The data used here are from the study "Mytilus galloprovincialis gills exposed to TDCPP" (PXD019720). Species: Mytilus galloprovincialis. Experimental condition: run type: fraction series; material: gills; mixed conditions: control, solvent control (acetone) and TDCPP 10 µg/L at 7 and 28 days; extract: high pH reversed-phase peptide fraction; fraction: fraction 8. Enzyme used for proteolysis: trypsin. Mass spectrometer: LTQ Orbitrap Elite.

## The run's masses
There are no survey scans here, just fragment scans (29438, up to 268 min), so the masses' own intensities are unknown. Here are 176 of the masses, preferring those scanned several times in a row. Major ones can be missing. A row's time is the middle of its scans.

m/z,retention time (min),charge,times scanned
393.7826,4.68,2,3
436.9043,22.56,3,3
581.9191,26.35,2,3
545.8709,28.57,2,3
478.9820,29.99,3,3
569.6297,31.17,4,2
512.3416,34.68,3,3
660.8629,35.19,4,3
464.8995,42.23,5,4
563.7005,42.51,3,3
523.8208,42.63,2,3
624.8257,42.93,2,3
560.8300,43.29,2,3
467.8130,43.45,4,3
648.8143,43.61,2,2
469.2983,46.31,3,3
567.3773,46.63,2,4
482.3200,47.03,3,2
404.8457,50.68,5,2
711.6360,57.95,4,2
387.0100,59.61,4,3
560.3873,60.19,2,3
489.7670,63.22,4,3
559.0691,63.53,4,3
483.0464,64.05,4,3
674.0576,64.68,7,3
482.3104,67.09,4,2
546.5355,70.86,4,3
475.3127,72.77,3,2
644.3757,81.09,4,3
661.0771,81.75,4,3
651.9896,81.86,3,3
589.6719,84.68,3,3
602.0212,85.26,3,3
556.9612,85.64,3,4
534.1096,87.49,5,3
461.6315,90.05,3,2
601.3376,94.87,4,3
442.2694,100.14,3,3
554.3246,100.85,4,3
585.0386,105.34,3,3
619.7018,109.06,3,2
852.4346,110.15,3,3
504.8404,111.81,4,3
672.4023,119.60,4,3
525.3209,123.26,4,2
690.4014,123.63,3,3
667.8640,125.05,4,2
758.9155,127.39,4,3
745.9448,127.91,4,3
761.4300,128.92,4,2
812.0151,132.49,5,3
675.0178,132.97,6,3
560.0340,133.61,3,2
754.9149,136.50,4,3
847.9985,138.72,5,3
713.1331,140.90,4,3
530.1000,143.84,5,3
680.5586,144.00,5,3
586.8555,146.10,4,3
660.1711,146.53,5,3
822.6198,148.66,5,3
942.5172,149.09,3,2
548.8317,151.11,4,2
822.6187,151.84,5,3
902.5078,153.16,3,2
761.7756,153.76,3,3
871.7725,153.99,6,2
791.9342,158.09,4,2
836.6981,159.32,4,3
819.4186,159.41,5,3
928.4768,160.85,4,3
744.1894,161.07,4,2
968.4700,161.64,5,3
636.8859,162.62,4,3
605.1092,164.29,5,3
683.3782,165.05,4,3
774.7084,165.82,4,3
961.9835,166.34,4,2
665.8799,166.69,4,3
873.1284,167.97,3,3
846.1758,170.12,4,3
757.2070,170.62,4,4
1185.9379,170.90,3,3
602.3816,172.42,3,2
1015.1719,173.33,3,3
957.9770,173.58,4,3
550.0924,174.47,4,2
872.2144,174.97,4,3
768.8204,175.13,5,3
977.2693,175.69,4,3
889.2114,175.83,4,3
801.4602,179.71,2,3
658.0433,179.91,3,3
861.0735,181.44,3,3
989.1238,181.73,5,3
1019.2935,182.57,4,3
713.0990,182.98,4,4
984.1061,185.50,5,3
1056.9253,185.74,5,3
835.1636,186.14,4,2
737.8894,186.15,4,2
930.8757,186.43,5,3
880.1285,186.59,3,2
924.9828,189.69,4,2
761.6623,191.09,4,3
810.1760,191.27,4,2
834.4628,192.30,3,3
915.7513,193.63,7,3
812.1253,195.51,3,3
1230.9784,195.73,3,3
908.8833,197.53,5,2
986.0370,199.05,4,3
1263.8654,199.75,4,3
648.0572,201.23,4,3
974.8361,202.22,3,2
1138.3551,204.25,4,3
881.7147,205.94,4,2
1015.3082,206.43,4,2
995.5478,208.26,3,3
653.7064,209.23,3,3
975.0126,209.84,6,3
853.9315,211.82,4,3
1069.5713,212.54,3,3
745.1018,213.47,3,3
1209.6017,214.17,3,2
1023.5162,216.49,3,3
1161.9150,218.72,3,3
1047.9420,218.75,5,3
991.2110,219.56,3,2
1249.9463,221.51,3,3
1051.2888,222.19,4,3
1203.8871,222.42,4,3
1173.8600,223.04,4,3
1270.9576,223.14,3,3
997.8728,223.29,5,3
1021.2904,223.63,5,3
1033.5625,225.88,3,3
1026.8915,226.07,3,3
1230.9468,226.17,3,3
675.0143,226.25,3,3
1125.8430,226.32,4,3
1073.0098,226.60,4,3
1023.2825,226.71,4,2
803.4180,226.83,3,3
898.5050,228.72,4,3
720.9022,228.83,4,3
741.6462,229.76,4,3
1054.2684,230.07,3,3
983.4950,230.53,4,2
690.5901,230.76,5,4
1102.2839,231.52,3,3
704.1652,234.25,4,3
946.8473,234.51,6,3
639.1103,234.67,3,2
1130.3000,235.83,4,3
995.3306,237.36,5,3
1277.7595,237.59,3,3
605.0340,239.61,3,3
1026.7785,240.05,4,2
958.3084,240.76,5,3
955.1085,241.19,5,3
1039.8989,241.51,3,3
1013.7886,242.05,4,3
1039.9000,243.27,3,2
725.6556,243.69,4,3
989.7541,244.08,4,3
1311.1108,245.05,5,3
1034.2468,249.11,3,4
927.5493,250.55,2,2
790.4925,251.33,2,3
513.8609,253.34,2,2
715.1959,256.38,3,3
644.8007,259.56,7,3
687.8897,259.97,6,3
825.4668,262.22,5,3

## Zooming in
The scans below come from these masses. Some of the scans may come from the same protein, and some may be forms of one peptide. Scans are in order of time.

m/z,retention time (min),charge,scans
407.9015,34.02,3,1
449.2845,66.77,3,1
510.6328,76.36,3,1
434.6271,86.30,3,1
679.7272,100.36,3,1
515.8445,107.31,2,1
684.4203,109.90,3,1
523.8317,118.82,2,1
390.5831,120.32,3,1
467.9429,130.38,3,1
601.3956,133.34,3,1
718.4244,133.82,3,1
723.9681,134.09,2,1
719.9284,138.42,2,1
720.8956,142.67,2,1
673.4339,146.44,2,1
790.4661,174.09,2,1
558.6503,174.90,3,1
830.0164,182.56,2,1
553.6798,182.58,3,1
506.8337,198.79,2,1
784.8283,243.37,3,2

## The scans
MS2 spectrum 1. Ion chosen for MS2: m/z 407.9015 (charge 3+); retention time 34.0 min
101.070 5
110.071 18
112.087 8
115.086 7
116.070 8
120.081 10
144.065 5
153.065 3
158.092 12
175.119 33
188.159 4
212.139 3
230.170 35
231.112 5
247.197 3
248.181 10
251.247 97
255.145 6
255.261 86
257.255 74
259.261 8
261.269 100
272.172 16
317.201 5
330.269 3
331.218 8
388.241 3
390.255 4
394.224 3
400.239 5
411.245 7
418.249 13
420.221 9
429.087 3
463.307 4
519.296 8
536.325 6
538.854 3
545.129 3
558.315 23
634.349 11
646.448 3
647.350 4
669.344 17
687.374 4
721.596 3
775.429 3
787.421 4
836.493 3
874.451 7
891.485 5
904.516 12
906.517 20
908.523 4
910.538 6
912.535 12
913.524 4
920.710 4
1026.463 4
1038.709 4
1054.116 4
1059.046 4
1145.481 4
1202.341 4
Identified fragments: immonium Q (101.07), immonium R-NH3 (112.09), immonium F (120.08), y1-NH3 (158.09), y1 (175.12), intact tag (230.17), y2-NH3 (255.15), y2 (272.17), b1 (331.22), a2 (390.26), b2-H2O (400.24), y3-NH3 (411.25), b2 (418.25), b3 (519.30), y4-NH3 (558.32), b4 (647.35), y6-NH3 (787.42), y7-NH3 (874.45), y7 (891.49)
What it could be:
  [+229.1629]-TSTQFRPR 0.95
Source protein: Heparan sulfate proteoglycan 2 (Perlecan) (MGAL_10B082162, A0A8B6H9R0)

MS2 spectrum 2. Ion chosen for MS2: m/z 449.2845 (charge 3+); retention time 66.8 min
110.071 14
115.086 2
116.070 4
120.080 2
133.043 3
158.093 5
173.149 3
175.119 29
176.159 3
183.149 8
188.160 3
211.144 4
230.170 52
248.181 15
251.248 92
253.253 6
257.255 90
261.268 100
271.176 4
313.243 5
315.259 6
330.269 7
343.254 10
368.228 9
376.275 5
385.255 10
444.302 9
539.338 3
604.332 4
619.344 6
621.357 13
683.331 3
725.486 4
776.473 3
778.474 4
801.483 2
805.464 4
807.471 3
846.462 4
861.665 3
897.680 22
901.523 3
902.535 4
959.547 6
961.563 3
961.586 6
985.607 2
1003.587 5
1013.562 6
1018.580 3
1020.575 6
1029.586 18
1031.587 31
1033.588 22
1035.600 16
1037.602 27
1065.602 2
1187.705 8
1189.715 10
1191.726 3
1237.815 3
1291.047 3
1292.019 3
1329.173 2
Identified fragments: immonium C(cam) (133.04), y1-NH3 (158.09), y1 (175.12), intact tag (230.17), y2-NH3 (271.18), a1 (315.26), b1 (343.25), y3-NH3 (368.23), y3 (385.26), b2 (444.30), b3 (604.33), y4-NH3 (725.49), y5 (902.54), b4 (961.59), y6 (1003.59)
What it could be:
  [+229.1629]-LTC[+57.0215]K[+229.1629]PIR 0.90
Source protein: protein-synthesizing GTPase (MGAL_10B062823, A0A8B6F9L7)

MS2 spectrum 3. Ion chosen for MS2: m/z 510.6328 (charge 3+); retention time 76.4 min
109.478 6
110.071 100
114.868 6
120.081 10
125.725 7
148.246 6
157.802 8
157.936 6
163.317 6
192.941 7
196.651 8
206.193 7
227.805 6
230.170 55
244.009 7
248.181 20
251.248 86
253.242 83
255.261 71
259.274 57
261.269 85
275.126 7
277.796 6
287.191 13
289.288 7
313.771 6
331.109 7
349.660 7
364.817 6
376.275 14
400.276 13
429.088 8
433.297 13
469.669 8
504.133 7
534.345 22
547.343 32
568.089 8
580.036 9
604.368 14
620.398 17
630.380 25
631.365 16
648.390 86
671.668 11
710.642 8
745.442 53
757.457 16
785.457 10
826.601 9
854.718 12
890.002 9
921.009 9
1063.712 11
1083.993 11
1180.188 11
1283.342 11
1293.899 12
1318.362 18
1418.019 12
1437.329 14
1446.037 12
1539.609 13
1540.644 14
Identified fragments: immonium H (110.07), immonium F (120.08), intact tag (230.17), b1 (287.19), y1 (376.28), b2 (400.28), y2 (433.30), y3 (534.35), b3 (547.34), a4 (620.40), b4-H2O (630.38), y4-NH3 (631.37), b4 (648.39), y5 (745.44), a5 (757.46), b5 (785.46)
What it could be:
  [+229.1629]-GLFTHPNTGK[+229.1629] 0.99
Source protein: Dystonin (MGAL_10B065686, A0A8B6GZS7)

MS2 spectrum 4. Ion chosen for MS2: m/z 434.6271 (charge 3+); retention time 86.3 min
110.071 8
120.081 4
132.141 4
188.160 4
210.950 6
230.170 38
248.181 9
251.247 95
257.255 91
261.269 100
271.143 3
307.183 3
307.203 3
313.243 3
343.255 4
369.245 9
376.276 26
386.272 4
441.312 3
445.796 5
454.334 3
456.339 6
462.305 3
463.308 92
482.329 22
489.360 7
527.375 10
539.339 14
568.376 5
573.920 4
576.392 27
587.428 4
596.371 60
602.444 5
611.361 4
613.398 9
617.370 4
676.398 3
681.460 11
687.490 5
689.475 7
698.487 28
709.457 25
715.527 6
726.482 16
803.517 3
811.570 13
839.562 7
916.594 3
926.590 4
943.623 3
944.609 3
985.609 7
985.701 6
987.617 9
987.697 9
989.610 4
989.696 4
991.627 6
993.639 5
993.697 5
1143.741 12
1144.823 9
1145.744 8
Identified fragments: intact tag (230.17), b3(2+) (307.20), y1 (376.28), b1 (386.27), y2 (463.31), b2-NH3 (482.33), y3 (576.39), b3-NH3 (596.37), b3 (613.40), y4 (689.48), a4 (698.49), b4-NH3 (709.46), b4 (726.48), y5 (803.52), a5 (811.57), b5 (839.56), y6 (916.59), b6 (926.59)
What it could be:
  [+229.1629]-RINLISK[+229.1629] 0.98
Source protein: RRM domain-containing protein (MGAL_10B088761, A0A8B6H7K9)

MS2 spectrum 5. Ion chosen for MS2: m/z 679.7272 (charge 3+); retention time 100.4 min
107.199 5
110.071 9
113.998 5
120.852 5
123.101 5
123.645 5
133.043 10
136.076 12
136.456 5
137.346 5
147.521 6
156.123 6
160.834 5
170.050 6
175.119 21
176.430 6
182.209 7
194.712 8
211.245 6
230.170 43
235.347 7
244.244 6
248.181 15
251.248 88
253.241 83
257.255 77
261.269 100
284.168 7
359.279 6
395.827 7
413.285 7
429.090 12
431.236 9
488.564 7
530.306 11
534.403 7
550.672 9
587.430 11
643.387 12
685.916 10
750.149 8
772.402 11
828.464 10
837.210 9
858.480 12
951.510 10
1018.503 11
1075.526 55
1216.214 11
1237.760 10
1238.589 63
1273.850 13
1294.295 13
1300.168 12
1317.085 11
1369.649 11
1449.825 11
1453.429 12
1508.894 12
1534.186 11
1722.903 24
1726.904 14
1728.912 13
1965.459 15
Identified fragments: immonium C(cam) (133.04), immonium Y (136.08), y1 (175.12), intact tag (230.17), y4 (431.24), y5 (530.31), b1 (587.43), y6 (643.39), y8 (858.48), y9 (1018.50), y10 (1075.53), y11 (1238.59)
What it could be:
  [+229.1629]-K[+229.1629]IVYGC[+57.0215]SQLVNAAR 0.99
Source protein: Sec1 family domain-containing protein 1 (MGAL_10B034294, A0A8B6CFI8)

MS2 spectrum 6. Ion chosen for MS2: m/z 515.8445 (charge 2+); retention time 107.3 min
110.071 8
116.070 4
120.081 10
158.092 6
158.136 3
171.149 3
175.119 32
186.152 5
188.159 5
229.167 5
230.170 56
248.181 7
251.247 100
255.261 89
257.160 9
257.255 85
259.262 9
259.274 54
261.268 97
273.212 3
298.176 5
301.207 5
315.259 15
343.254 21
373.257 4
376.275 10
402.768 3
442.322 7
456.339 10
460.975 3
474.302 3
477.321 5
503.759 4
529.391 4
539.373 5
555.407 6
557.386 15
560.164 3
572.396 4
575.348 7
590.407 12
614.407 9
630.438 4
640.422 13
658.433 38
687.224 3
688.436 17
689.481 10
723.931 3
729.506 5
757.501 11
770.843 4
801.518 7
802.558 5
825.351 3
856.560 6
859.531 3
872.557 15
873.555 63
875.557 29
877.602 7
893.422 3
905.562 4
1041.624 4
Identified fragments: y1-NH3 (158.09), y1 (175.12), intact tag (230.17), y2-NH3 (257.16), a1 (315.26), b1 (343.25), y3 (373.26), b2 (456.34), y4 (474.30), a3 (529.39), b3-H2O (539.37), b3 (557.39), y5 (575.35), a4 (630.44), b4-H2O (640.42), b4 (658.43), y6 (688.44), a5 (729.51), b5 (757.50)
What it could be:
  [+229.1629]-ILTTVVR 0.99
Source protein: 26S proteasome regulatory subunit N5 (MGAL_10B078090, A0A8B6BGE7)

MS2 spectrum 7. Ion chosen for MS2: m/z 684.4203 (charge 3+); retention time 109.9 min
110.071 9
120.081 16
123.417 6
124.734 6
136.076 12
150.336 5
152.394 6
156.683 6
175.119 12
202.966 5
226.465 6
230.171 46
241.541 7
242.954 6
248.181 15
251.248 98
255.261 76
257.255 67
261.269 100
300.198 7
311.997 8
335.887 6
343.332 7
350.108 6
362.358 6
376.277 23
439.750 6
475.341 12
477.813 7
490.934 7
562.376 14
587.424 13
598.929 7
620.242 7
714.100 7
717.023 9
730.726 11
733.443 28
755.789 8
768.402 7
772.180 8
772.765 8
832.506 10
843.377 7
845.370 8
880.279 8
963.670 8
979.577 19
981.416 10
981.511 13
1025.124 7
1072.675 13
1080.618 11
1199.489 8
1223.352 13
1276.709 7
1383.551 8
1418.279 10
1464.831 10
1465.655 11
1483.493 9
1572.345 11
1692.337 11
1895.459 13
Identified fragments: immonium F (120.08), intact tag (230.17), y1 (376.28), y2 (475.34), b5-NH3(2+) (477.81), y3 (562.38), b1 (587.42), y5 (733.44), y6 (832.51), y7 (979.58), b6 (1072.68), y8 (1080.62), y12 (1464.83)
What it could be:
  [+229.1629]-K[+229.1629]PSSLTFVGNSVK[+229.1629] 0.99
Source protein: Lipase maturation factor (MGAL_10B069507, A0A8B6HSL3)

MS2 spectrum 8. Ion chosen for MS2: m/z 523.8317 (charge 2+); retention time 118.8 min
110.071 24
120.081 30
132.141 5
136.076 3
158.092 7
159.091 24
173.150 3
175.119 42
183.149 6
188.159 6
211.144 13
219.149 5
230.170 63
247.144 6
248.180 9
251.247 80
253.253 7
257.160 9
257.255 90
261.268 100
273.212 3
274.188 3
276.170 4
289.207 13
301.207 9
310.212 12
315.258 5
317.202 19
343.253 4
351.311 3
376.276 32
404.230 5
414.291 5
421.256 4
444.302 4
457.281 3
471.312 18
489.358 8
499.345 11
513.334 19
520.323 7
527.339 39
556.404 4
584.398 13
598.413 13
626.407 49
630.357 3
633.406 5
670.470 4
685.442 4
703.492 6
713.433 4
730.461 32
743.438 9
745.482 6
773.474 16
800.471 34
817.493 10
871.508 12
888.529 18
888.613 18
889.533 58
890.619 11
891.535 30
Identified fragments: immonium F (120.08), y1-NH3 (158.09), y1 (175.12), intact tag (230.17), y2-NH3 (257.16), y2 (274.19), a1 (289.21), internal PLV (310.21), b1 (317.20), y3-NH3 (404.23), y3 (421.26), internal PLVF (457.28), a3 (499.35), y4 (520.32), b3 (527.34), a4 (598.41), b4 (626.41), y5 (633.41), y6-NH3 (713.43), y6 (730.46), a5 (745.48), b5 (773.47)
What it could be:
  [+229.1629]-SPLVFVR 0.99
Source protein: Sodium/potassium-transporting ATPase subunit beta (MGAL_10B032389, A0A8B6F795)

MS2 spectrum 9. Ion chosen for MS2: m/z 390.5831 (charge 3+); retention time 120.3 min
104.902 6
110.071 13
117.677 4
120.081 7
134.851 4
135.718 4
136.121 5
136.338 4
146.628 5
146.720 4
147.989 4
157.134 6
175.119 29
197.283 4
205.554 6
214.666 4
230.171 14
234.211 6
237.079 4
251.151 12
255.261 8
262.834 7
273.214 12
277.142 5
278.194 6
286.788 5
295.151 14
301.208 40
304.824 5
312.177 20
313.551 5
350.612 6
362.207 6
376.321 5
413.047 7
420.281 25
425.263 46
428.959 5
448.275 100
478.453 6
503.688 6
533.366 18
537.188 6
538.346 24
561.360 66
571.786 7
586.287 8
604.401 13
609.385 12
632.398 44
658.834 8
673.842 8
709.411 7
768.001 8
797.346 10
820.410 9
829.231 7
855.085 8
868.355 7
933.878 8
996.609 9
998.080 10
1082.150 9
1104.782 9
Identified fragments: immonium H (110.07), immonium F (120.08), y1 (175.12), intact tag (230.17), internal IH (251.15), a1 (273.21), y2-NH3 (295.15), b1 (301.21), y2 (312.18), a2 (420.28), y3 (425.26), b2 (448.28), a3 (533.37), y4 (538.35), b3 (561.36), a4 (604.40), y5 (609.39), b4 (632.40)
What it could be:
  [+229.1629]-AFLAIIHR 0.99
Source protein: Dystonin (MGAL_10B065686, A0A8B6GZS7)

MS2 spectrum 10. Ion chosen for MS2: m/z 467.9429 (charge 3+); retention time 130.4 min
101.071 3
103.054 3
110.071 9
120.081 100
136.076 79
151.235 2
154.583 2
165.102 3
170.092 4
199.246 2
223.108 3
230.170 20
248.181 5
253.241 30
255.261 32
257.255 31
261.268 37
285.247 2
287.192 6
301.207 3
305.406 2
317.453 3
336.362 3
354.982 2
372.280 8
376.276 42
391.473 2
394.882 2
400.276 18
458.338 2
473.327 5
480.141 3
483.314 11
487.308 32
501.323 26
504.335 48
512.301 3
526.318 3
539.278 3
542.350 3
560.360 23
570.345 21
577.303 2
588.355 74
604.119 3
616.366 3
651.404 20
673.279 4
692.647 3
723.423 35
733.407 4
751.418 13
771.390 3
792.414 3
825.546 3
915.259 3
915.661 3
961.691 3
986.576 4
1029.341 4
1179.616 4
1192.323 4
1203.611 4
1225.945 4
Identified fragments: immonium Q (101.07), immonium F (120.08), immonium Y (136.08), intact tag (230.17), b1 (287.19), a2 (372.28), y1 (376.28), b2 (400.28), a3 (473.33), b3-H2O (483.31), y2-NH3 (487.31), b3 (501.32), y2 (504.34), a4 (560.36), b4-H2O (570.35), b4 (588.36), y3 (651.40), a5 (723.42), b5-H2O (733.41), b5 (751.42)
What it could be:
  [+229.1629]-GLTSYFQK[+229.1629] 0.99
Source protein: Sulfhydryl light chain (MGAL_10B003648, A0A8B6FBT9)

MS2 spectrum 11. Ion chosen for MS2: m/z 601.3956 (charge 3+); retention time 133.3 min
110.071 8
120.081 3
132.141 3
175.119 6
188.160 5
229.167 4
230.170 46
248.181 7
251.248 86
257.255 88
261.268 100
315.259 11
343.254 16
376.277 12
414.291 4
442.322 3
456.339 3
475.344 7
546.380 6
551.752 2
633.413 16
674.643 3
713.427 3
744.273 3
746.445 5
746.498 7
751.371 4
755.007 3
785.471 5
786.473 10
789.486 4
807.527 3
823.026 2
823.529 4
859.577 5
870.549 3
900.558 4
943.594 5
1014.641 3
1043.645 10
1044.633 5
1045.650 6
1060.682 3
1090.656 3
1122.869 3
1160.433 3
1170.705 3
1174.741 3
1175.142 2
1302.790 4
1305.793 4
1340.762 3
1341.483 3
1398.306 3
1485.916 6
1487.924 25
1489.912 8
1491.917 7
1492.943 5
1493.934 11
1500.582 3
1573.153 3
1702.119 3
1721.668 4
Identified fragments: intact tag (230.17), a1 (315.26), b1 (343.25), y1 (376.28), b2 (414.29), y2 (475.34), y3 (546.38), y4 (633.41), y5 (746.50), y6 (859.58), b5 (943.59)
What it could be:
  [+229.1629]-LAGK[+229.1629]DILSAVK[+229.1629] 0.90
Source protein: Annexin (MGAL_10B036315, A0A8B6HKX6)

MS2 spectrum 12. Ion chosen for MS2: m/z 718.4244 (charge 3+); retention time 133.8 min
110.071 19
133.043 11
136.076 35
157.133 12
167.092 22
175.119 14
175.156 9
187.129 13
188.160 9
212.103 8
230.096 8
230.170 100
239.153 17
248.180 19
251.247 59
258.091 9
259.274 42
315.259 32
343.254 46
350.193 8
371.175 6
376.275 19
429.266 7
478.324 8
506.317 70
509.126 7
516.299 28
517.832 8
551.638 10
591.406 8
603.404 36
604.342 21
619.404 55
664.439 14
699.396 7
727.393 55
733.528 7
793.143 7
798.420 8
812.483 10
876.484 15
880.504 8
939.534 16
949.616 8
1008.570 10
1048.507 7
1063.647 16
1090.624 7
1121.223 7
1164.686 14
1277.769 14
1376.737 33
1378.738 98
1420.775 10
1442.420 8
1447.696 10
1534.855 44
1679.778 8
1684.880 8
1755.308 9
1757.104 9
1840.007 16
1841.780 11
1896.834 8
Identified fragments: immonium C(cam) (133.04), immonium Y (136.08), intact tag (230.17), a1 (315.26), b1 (343.25), internal LPC[+57.0215] (371.18), y1 (376.28), a2 (478.32), b2 (506.32), a3 (591.41), y11(3+) (604.34), b3 (619.40), y2 (733.53), b5 (876.48), b11-H2O(2+) (880.50), y4 (949.62), y5 (1063.65), b7 (1090.62), y6 (1164.69), y7 (1277.77), y8-NH3 (1420.78), y9 (1534.86)
What it could be:
  [+229.1629]-LYLPC[+57.0215]LTNESK[+229.1629]K[+229.1629] 0.99
Source protein: C-type lectin domain-containing protein (MGAL_10B081964, A0A8B6GMF2)

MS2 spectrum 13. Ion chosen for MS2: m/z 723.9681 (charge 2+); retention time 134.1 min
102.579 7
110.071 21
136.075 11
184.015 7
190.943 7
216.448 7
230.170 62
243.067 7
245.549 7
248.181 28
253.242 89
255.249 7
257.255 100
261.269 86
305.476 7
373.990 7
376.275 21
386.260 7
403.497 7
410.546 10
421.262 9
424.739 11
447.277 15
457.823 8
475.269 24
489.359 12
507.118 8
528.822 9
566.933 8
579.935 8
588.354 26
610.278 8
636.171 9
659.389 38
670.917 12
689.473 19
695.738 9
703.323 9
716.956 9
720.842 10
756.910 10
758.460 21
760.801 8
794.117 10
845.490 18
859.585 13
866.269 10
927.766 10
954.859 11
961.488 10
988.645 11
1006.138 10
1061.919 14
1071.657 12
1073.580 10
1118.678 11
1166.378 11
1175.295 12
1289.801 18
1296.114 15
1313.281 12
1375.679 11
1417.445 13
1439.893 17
Identified fragments: intact tag (230.17), y1 (376.28), y5-NH3(2+) (386.26), a3 (447.28), b3 (475.27), y2 (489.36), b4 (588.35), b5 (659.39), y4 (689.47), b6 (758.46), b7 (845.49), y6 (859.59), b9 (1071.66)
What it could be:
  [+229.1629]-SSAIAVSLIK[+229.1629] 0.99
Source protein: Glycerol-3-phosphate dehydrogenase [NAD(+)] (MGAL_10B089656, A0A8B6H6J5)

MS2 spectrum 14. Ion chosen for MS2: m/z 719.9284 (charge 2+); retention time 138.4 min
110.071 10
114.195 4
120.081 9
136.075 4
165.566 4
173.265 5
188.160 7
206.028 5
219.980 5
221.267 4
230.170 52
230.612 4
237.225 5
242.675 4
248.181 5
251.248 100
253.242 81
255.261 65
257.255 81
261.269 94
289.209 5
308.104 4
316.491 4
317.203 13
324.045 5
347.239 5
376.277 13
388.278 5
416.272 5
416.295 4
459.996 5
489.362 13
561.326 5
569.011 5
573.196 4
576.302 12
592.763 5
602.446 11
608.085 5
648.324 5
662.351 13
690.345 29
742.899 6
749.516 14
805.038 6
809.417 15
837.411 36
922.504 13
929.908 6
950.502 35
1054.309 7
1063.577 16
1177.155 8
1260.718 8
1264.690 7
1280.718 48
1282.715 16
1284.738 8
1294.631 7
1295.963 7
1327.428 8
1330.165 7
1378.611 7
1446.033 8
Identified fragments: immonium F (120.08), intact tag (230.17), a1 (289.21), b1 (317.20), y1 (376.28), a2 (388.28), b2 (416.27), y2 (489.36), b3 (576.30), y3 (602.45), a4 (662.35), b4 (690.35), y4 (749.52), a5 (809.42), b5 (837.41), a6 (922.50), b6 (950.50), b7 (1063.58)
What it could be:
  [+229.1629]-SVC[+57.0215]NFLIK[+229.1629] 0.99
Source protein: Ion transport domain-containing protein (MGAL_10B009015, A0A8B6GIP7)

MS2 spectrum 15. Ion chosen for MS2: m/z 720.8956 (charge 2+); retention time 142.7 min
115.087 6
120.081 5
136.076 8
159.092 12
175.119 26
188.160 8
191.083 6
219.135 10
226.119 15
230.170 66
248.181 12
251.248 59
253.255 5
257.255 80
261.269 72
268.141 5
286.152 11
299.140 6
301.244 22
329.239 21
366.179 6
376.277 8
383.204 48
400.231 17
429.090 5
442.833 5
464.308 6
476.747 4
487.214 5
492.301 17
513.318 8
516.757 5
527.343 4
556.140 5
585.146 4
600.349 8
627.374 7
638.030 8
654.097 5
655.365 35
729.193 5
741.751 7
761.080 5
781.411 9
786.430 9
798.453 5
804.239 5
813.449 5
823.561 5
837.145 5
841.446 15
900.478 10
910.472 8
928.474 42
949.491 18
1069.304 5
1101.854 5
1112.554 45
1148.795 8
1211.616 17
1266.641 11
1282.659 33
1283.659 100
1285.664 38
Identified fragments: immonium Y (136.08), immonium W (159.09), y1 (175.12), intact tag (230.17), y2-NH3 (286.15), a1 (301.24), b1 (329.24), y3-NH3 (383.20), y3 (400.23), a2 (464.31), b2 (492.30), y4 (513.32), y5 (600.35), a3 (627.37), b3 (655.37), y6 (786.43), a4 (813.45), b4 (841.45), a5 (900.48), b5-H2O (910.47), b5 (928.47), y7 (949.49), y8 (1112.55)
What it could be:
  [+229.1629]-VYYWSLPQR 0.99
Source protein: Heparan sulfate proteoglycan 2 (Perlecan) (MGAL_10B082162, A0A8B6H9R0)

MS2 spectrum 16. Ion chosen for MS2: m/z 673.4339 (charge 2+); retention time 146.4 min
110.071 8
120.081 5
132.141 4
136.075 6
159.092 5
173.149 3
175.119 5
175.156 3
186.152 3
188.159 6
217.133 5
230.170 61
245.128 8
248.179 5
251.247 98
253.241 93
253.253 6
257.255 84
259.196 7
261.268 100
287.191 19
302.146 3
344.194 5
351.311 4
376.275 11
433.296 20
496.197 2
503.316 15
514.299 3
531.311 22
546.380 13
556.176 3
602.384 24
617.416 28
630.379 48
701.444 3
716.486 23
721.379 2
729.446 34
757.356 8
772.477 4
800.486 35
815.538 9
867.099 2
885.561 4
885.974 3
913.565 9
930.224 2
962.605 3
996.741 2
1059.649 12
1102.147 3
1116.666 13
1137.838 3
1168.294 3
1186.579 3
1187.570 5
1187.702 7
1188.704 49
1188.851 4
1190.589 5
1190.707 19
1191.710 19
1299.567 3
Identified fragments: immonium F (120.08), intact tag (230.17), a1 (259.20), b1 (287.19), internal PFV (344.19), y1 (376.28), y2 (433.30), a3 (503.32), internal PFVVA (514.30), b3 (531.31), y3 (546.38), a4 (602.38), y4 (617.42), b4 (630.38), y5 (716.49), b5 (729.45), b6 (800.49), b7 (913.57)
What it could be:
  [+229.1629]-GPFVVALGK[+229.1629] 0.99
Source protein: LIM domain-binding protein 3 (MGAL_10B062920, A0A8B6DNG4)

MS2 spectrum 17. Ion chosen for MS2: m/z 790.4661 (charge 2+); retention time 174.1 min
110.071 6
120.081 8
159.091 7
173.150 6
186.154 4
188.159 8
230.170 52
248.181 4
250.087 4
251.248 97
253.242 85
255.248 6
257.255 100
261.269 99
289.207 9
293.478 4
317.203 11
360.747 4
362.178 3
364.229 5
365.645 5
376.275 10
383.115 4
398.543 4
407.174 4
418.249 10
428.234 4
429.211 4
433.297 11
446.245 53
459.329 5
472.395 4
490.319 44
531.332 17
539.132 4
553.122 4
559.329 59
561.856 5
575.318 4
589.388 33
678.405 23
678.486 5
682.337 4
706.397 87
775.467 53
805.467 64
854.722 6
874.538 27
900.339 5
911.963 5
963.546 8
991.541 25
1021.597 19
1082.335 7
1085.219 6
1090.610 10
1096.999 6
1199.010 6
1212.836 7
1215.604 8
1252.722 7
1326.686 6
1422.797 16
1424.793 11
Identified fragments: immonium F (120.08), immonium W (159.09), intact tag (230.17), a1 (289.21), b1 (317.20), y1 (376.28), a2 (418.25), b2-H2O (428.23), y2 (433.30), b2 (446.25), y3 (490.32), a3 (531.33), b3 (559.33), y4 (589.39), a4 (678.41), b4 (706.40), y5 (775.47), b5 (805.47), y6 (874.54), a6 (963.55), b6 (991.54), y7 (1021.60), b7 (1090.61)
What it could be:
  [+229.1629]-SELFVWVGGK[+229.1629] 0.99
Source protein: Actin-modulator (MGAL_10B082711, A0A8B6HGI4)

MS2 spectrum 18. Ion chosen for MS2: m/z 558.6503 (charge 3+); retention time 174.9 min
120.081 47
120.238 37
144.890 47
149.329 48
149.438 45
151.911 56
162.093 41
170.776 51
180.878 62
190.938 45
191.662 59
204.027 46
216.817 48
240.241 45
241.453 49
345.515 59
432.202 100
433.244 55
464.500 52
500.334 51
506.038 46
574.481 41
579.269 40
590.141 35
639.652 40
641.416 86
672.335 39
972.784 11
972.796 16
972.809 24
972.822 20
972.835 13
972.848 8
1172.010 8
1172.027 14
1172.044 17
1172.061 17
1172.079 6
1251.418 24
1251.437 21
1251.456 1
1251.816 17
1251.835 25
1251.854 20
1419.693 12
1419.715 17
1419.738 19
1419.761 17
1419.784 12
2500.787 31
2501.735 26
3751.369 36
Identified fragments: immonium F (120.08), y3 (432.20), a3 (500.33), y4 (579.27), b4 (641.42)
What it could be:
  [+229.1629]-ANLLINNIFPC[+57.0215]R 0.90
Source protein: Heparan sulfate proteoglycan 2 (Perlecan) (MGAL_10B082162, A0A8B6H9R0)

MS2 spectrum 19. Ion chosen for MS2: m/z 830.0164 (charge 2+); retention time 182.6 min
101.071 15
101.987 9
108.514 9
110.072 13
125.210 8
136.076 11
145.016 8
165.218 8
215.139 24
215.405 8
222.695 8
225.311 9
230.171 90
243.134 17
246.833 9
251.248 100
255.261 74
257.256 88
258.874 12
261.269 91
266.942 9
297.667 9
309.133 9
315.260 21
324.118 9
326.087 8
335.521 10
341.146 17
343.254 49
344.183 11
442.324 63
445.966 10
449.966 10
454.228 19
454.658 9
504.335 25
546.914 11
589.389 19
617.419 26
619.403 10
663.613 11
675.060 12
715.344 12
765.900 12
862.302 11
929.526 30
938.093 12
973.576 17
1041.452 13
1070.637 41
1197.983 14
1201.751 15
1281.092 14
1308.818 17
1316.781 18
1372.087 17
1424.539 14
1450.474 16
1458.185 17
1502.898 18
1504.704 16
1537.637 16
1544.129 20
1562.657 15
Identified fragments: immonium Q (101.07), intact tag (230.17), a1 (315.26), internal PQD (341.15), b1 (343.25), b2 (442.32), internal PQDL (454.23), y2 (504.34), b3 (589.39), y3 (617.42), b6 (929.53), y6 (973.58), y7 (1070.64), y9 (1316.78)
What it could be:
  [+229.1629]-LVFPQDLLQK[+229.1629] 0.99
Source protein: Minor histocompatibility antigen H13 (MGAL_10B020169, A0A8B6BPQ2)

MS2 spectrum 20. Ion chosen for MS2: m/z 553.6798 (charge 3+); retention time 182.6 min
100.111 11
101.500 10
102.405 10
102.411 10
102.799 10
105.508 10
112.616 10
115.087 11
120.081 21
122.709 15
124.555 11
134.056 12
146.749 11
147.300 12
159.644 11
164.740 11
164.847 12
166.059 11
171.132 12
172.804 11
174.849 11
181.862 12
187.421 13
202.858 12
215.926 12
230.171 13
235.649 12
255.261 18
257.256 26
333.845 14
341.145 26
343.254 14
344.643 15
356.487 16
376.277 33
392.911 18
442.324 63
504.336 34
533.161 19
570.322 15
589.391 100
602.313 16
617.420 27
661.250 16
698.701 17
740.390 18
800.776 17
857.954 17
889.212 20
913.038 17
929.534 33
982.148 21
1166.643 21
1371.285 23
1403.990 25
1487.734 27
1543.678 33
Same neutral mass as scan 19, at another charge and at about the same time. Shared peaks include that scan's b1, b2, b3, b6, y2 and y3.
Identified fragments: immonium F (120.08), intact tag (230.17), internal PQD (341.15), b1 (343.25), y1 (376.28), b2 (442.32), y2 (504.34), b3 (589.39), y3 (617.42), b6 (929.53)
What it could be:
  [+229.1629]-LVFPQDLLQK[+229.1629] 0.99
Source protein: Minor histocompatibility antigen H13 (MGAL_10B020169, A0A8B6BPQ2)

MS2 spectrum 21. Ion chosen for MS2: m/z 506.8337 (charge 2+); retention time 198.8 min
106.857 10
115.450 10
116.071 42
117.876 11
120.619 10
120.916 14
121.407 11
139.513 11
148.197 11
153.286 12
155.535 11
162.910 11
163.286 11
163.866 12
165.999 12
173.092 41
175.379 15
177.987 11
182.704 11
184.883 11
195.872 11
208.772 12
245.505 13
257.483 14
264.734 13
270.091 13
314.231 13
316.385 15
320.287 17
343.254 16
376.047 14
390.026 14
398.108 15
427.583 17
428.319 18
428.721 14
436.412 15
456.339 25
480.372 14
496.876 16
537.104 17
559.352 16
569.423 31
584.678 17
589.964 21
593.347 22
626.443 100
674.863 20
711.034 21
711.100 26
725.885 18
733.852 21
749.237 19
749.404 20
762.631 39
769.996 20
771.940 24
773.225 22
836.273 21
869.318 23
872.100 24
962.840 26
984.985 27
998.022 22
Identified fragments: y1 (116.07), y2 (173.09), b1 (343.25), b2 (456.34), b3 (569.42), b4 (626.44)
What it could be:
  [+229.1629]-LLLGITGP 0.65
  anything else 0.35
Source protein: Annexin (MGAL_10B036315, A0A8B6HKX6), if the peptide is right

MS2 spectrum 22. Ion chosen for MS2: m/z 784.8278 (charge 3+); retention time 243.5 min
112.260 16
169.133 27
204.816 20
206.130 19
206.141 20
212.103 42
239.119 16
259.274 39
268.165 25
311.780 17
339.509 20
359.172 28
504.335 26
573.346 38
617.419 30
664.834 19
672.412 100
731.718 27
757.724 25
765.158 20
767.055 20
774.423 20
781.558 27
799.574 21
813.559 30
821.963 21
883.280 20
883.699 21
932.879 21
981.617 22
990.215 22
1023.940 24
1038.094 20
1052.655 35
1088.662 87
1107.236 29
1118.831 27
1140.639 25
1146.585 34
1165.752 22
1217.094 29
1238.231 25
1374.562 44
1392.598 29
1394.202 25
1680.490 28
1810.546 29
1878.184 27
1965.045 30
Identified fragments: internal PVA (268.17), internal PNF (359.17), y2 (504.34), b3 (573.35), y3 (617.42), b4 (672.41), b7 (981.62), b8 (1052.66), y7 (1088.66), b9 (1165.75)
What it could be:
  [+229.1629]-ITEVLPVALVPNFILQK[+229.1629] 0.99
Source protein: Histone deacetylase 11 (MGAL_10B059954, A0A8B6DMI9)

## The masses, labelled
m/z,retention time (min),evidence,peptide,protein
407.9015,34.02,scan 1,[+229.1629]-TSTQFRPR,Heparan sulfate proteoglycan 2 (Perlecan) (A0A8B6H9R0)
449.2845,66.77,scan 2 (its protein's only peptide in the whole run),[+229.1629]-LTC[+57.0215]K[+229.1629]PIR,protein-synthesizing GTPase (A0A8B6F9L7) (rests on one peptide)
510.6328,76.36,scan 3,[+229.1629]-GLFTHPNTGK[+229.1629],Dystonin (A0A8B6GZS7)
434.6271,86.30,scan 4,[+229.1629]-RINLISK[+229.1629],RRM domain-containing protein (A0A8B6H7K9)
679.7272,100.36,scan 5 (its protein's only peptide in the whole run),[+229.1629]-K[+229.1629]IVYGC[+57.0215]SQLVNAAR,Sec1 family domain-containing protein 1 (A0A8B6CFI8) (rests on one peptide)
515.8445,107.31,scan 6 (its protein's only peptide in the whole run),[+229.1629]-ILTTVVR,26S proteasome regulatory subunit N5 (A0A8B6BGE7) (rests on one peptide)
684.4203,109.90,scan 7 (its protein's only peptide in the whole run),[+229.1629]-K[+229.1629]PSSLTFVGNSVK[+229.1629],Lipase maturation factor (A0A8B6HSL3) (rests on one peptide)
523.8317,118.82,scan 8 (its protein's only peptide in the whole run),[+229.1629]-SPLVFVR,Sodium/potassium-transporting ATPase subunit beta (A0A8B6F795) (rests on one peptide)
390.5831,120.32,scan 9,[+229.1629]-AFLAIIHR,Dystonin (A0A8B6GZS7)
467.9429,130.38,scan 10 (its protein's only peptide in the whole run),[+229.1629]-GLTSYFQK[+229.1629],Sulfhydryl light chain (A0A8B6FBT9) (rests on one peptide)
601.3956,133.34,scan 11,[+229.1629]-LAGK[+229.1629]DILSAVK[+229.1629],Annexin (A0A8B6HKX6)
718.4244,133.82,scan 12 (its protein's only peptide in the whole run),[+229.1629]-LYLPC[+57.0215]LTNESK[+229.1629]K[+229.1629],C-type lectin domain-containing protein (A0A8B6GMF2) (rests on one peptide)
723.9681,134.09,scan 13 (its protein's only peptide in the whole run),[+229.1629]-SSAIAVSLIK[+229.1629],Glycerol-3-phosphate dehydrogenase [NAD(+)] (A0A8B6H6J5) (rests on one peptide)
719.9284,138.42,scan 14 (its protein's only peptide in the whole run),[+229.1629]-SVC[+57.0215]NFLIK[+229.1629],Ion transport domain-containing protein (A0A8B6GIP7) (rests on one peptide)
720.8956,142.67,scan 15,[+229.1629]-VYYWSLPQR,Heparan sulfate proteoglycan 2 (Perlecan) (A0A8B6H9R0)
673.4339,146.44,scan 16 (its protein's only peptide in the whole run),[+229.1629]-GPFVVALGK[+229.1629],LIM domain-binding protein 3 (A0A8B6DNG4) (rests on one peptide)
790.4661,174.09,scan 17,[+229.1629]-SELFVWVGGK[+229.1629],Actin-modulator (A0A8B6HGI4)
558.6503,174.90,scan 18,[+229.1629]-ANLLINNIFPC[+57.0215]R,Heparan sulfate proteoglycan 2 (Perlecan) (A0A8B6H9R0)
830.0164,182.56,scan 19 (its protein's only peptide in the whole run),[+229.1629]-LVFPQDLLQK[+229.1629],Minor histocompatibility antigen H13 (A0A8B6BPQ2) (rests on one peptide)
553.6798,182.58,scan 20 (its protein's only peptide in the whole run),[+229.1629]-LVFPQDLLQK[+229.1629],Minor histocompatibility antigen H13 (A0A8B6BPQ2) (rests on one peptide)
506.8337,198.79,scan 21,[+229.1629]-LLLGITGP (uncertain),"Annexin (A0A8B6HKX6), if the peptide is right"
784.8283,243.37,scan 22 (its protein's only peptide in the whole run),[+229.1629]-ITEVLPVALVPNFILQK[+229.1629],Histone deacetylase 11 (A0A8B6DMI9) (rests on one peptide)

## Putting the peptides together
- Scans 1, 15 and 18: 3 peptides of Heparan sulfate proteoglycan 2 (Perlecan) (MGAL_10B082162, A0A8B6H9R0). These scans cover residues 214-225, 1295-1302 and 1649-1657 of its 2284 residues.
- Scans 3 and 9: 2 peptides of Dystonin (MGAL_10B065686, A0A8B6GZS7). These scans cover residues 80-87 and 4340-4349 of its 4918 residues.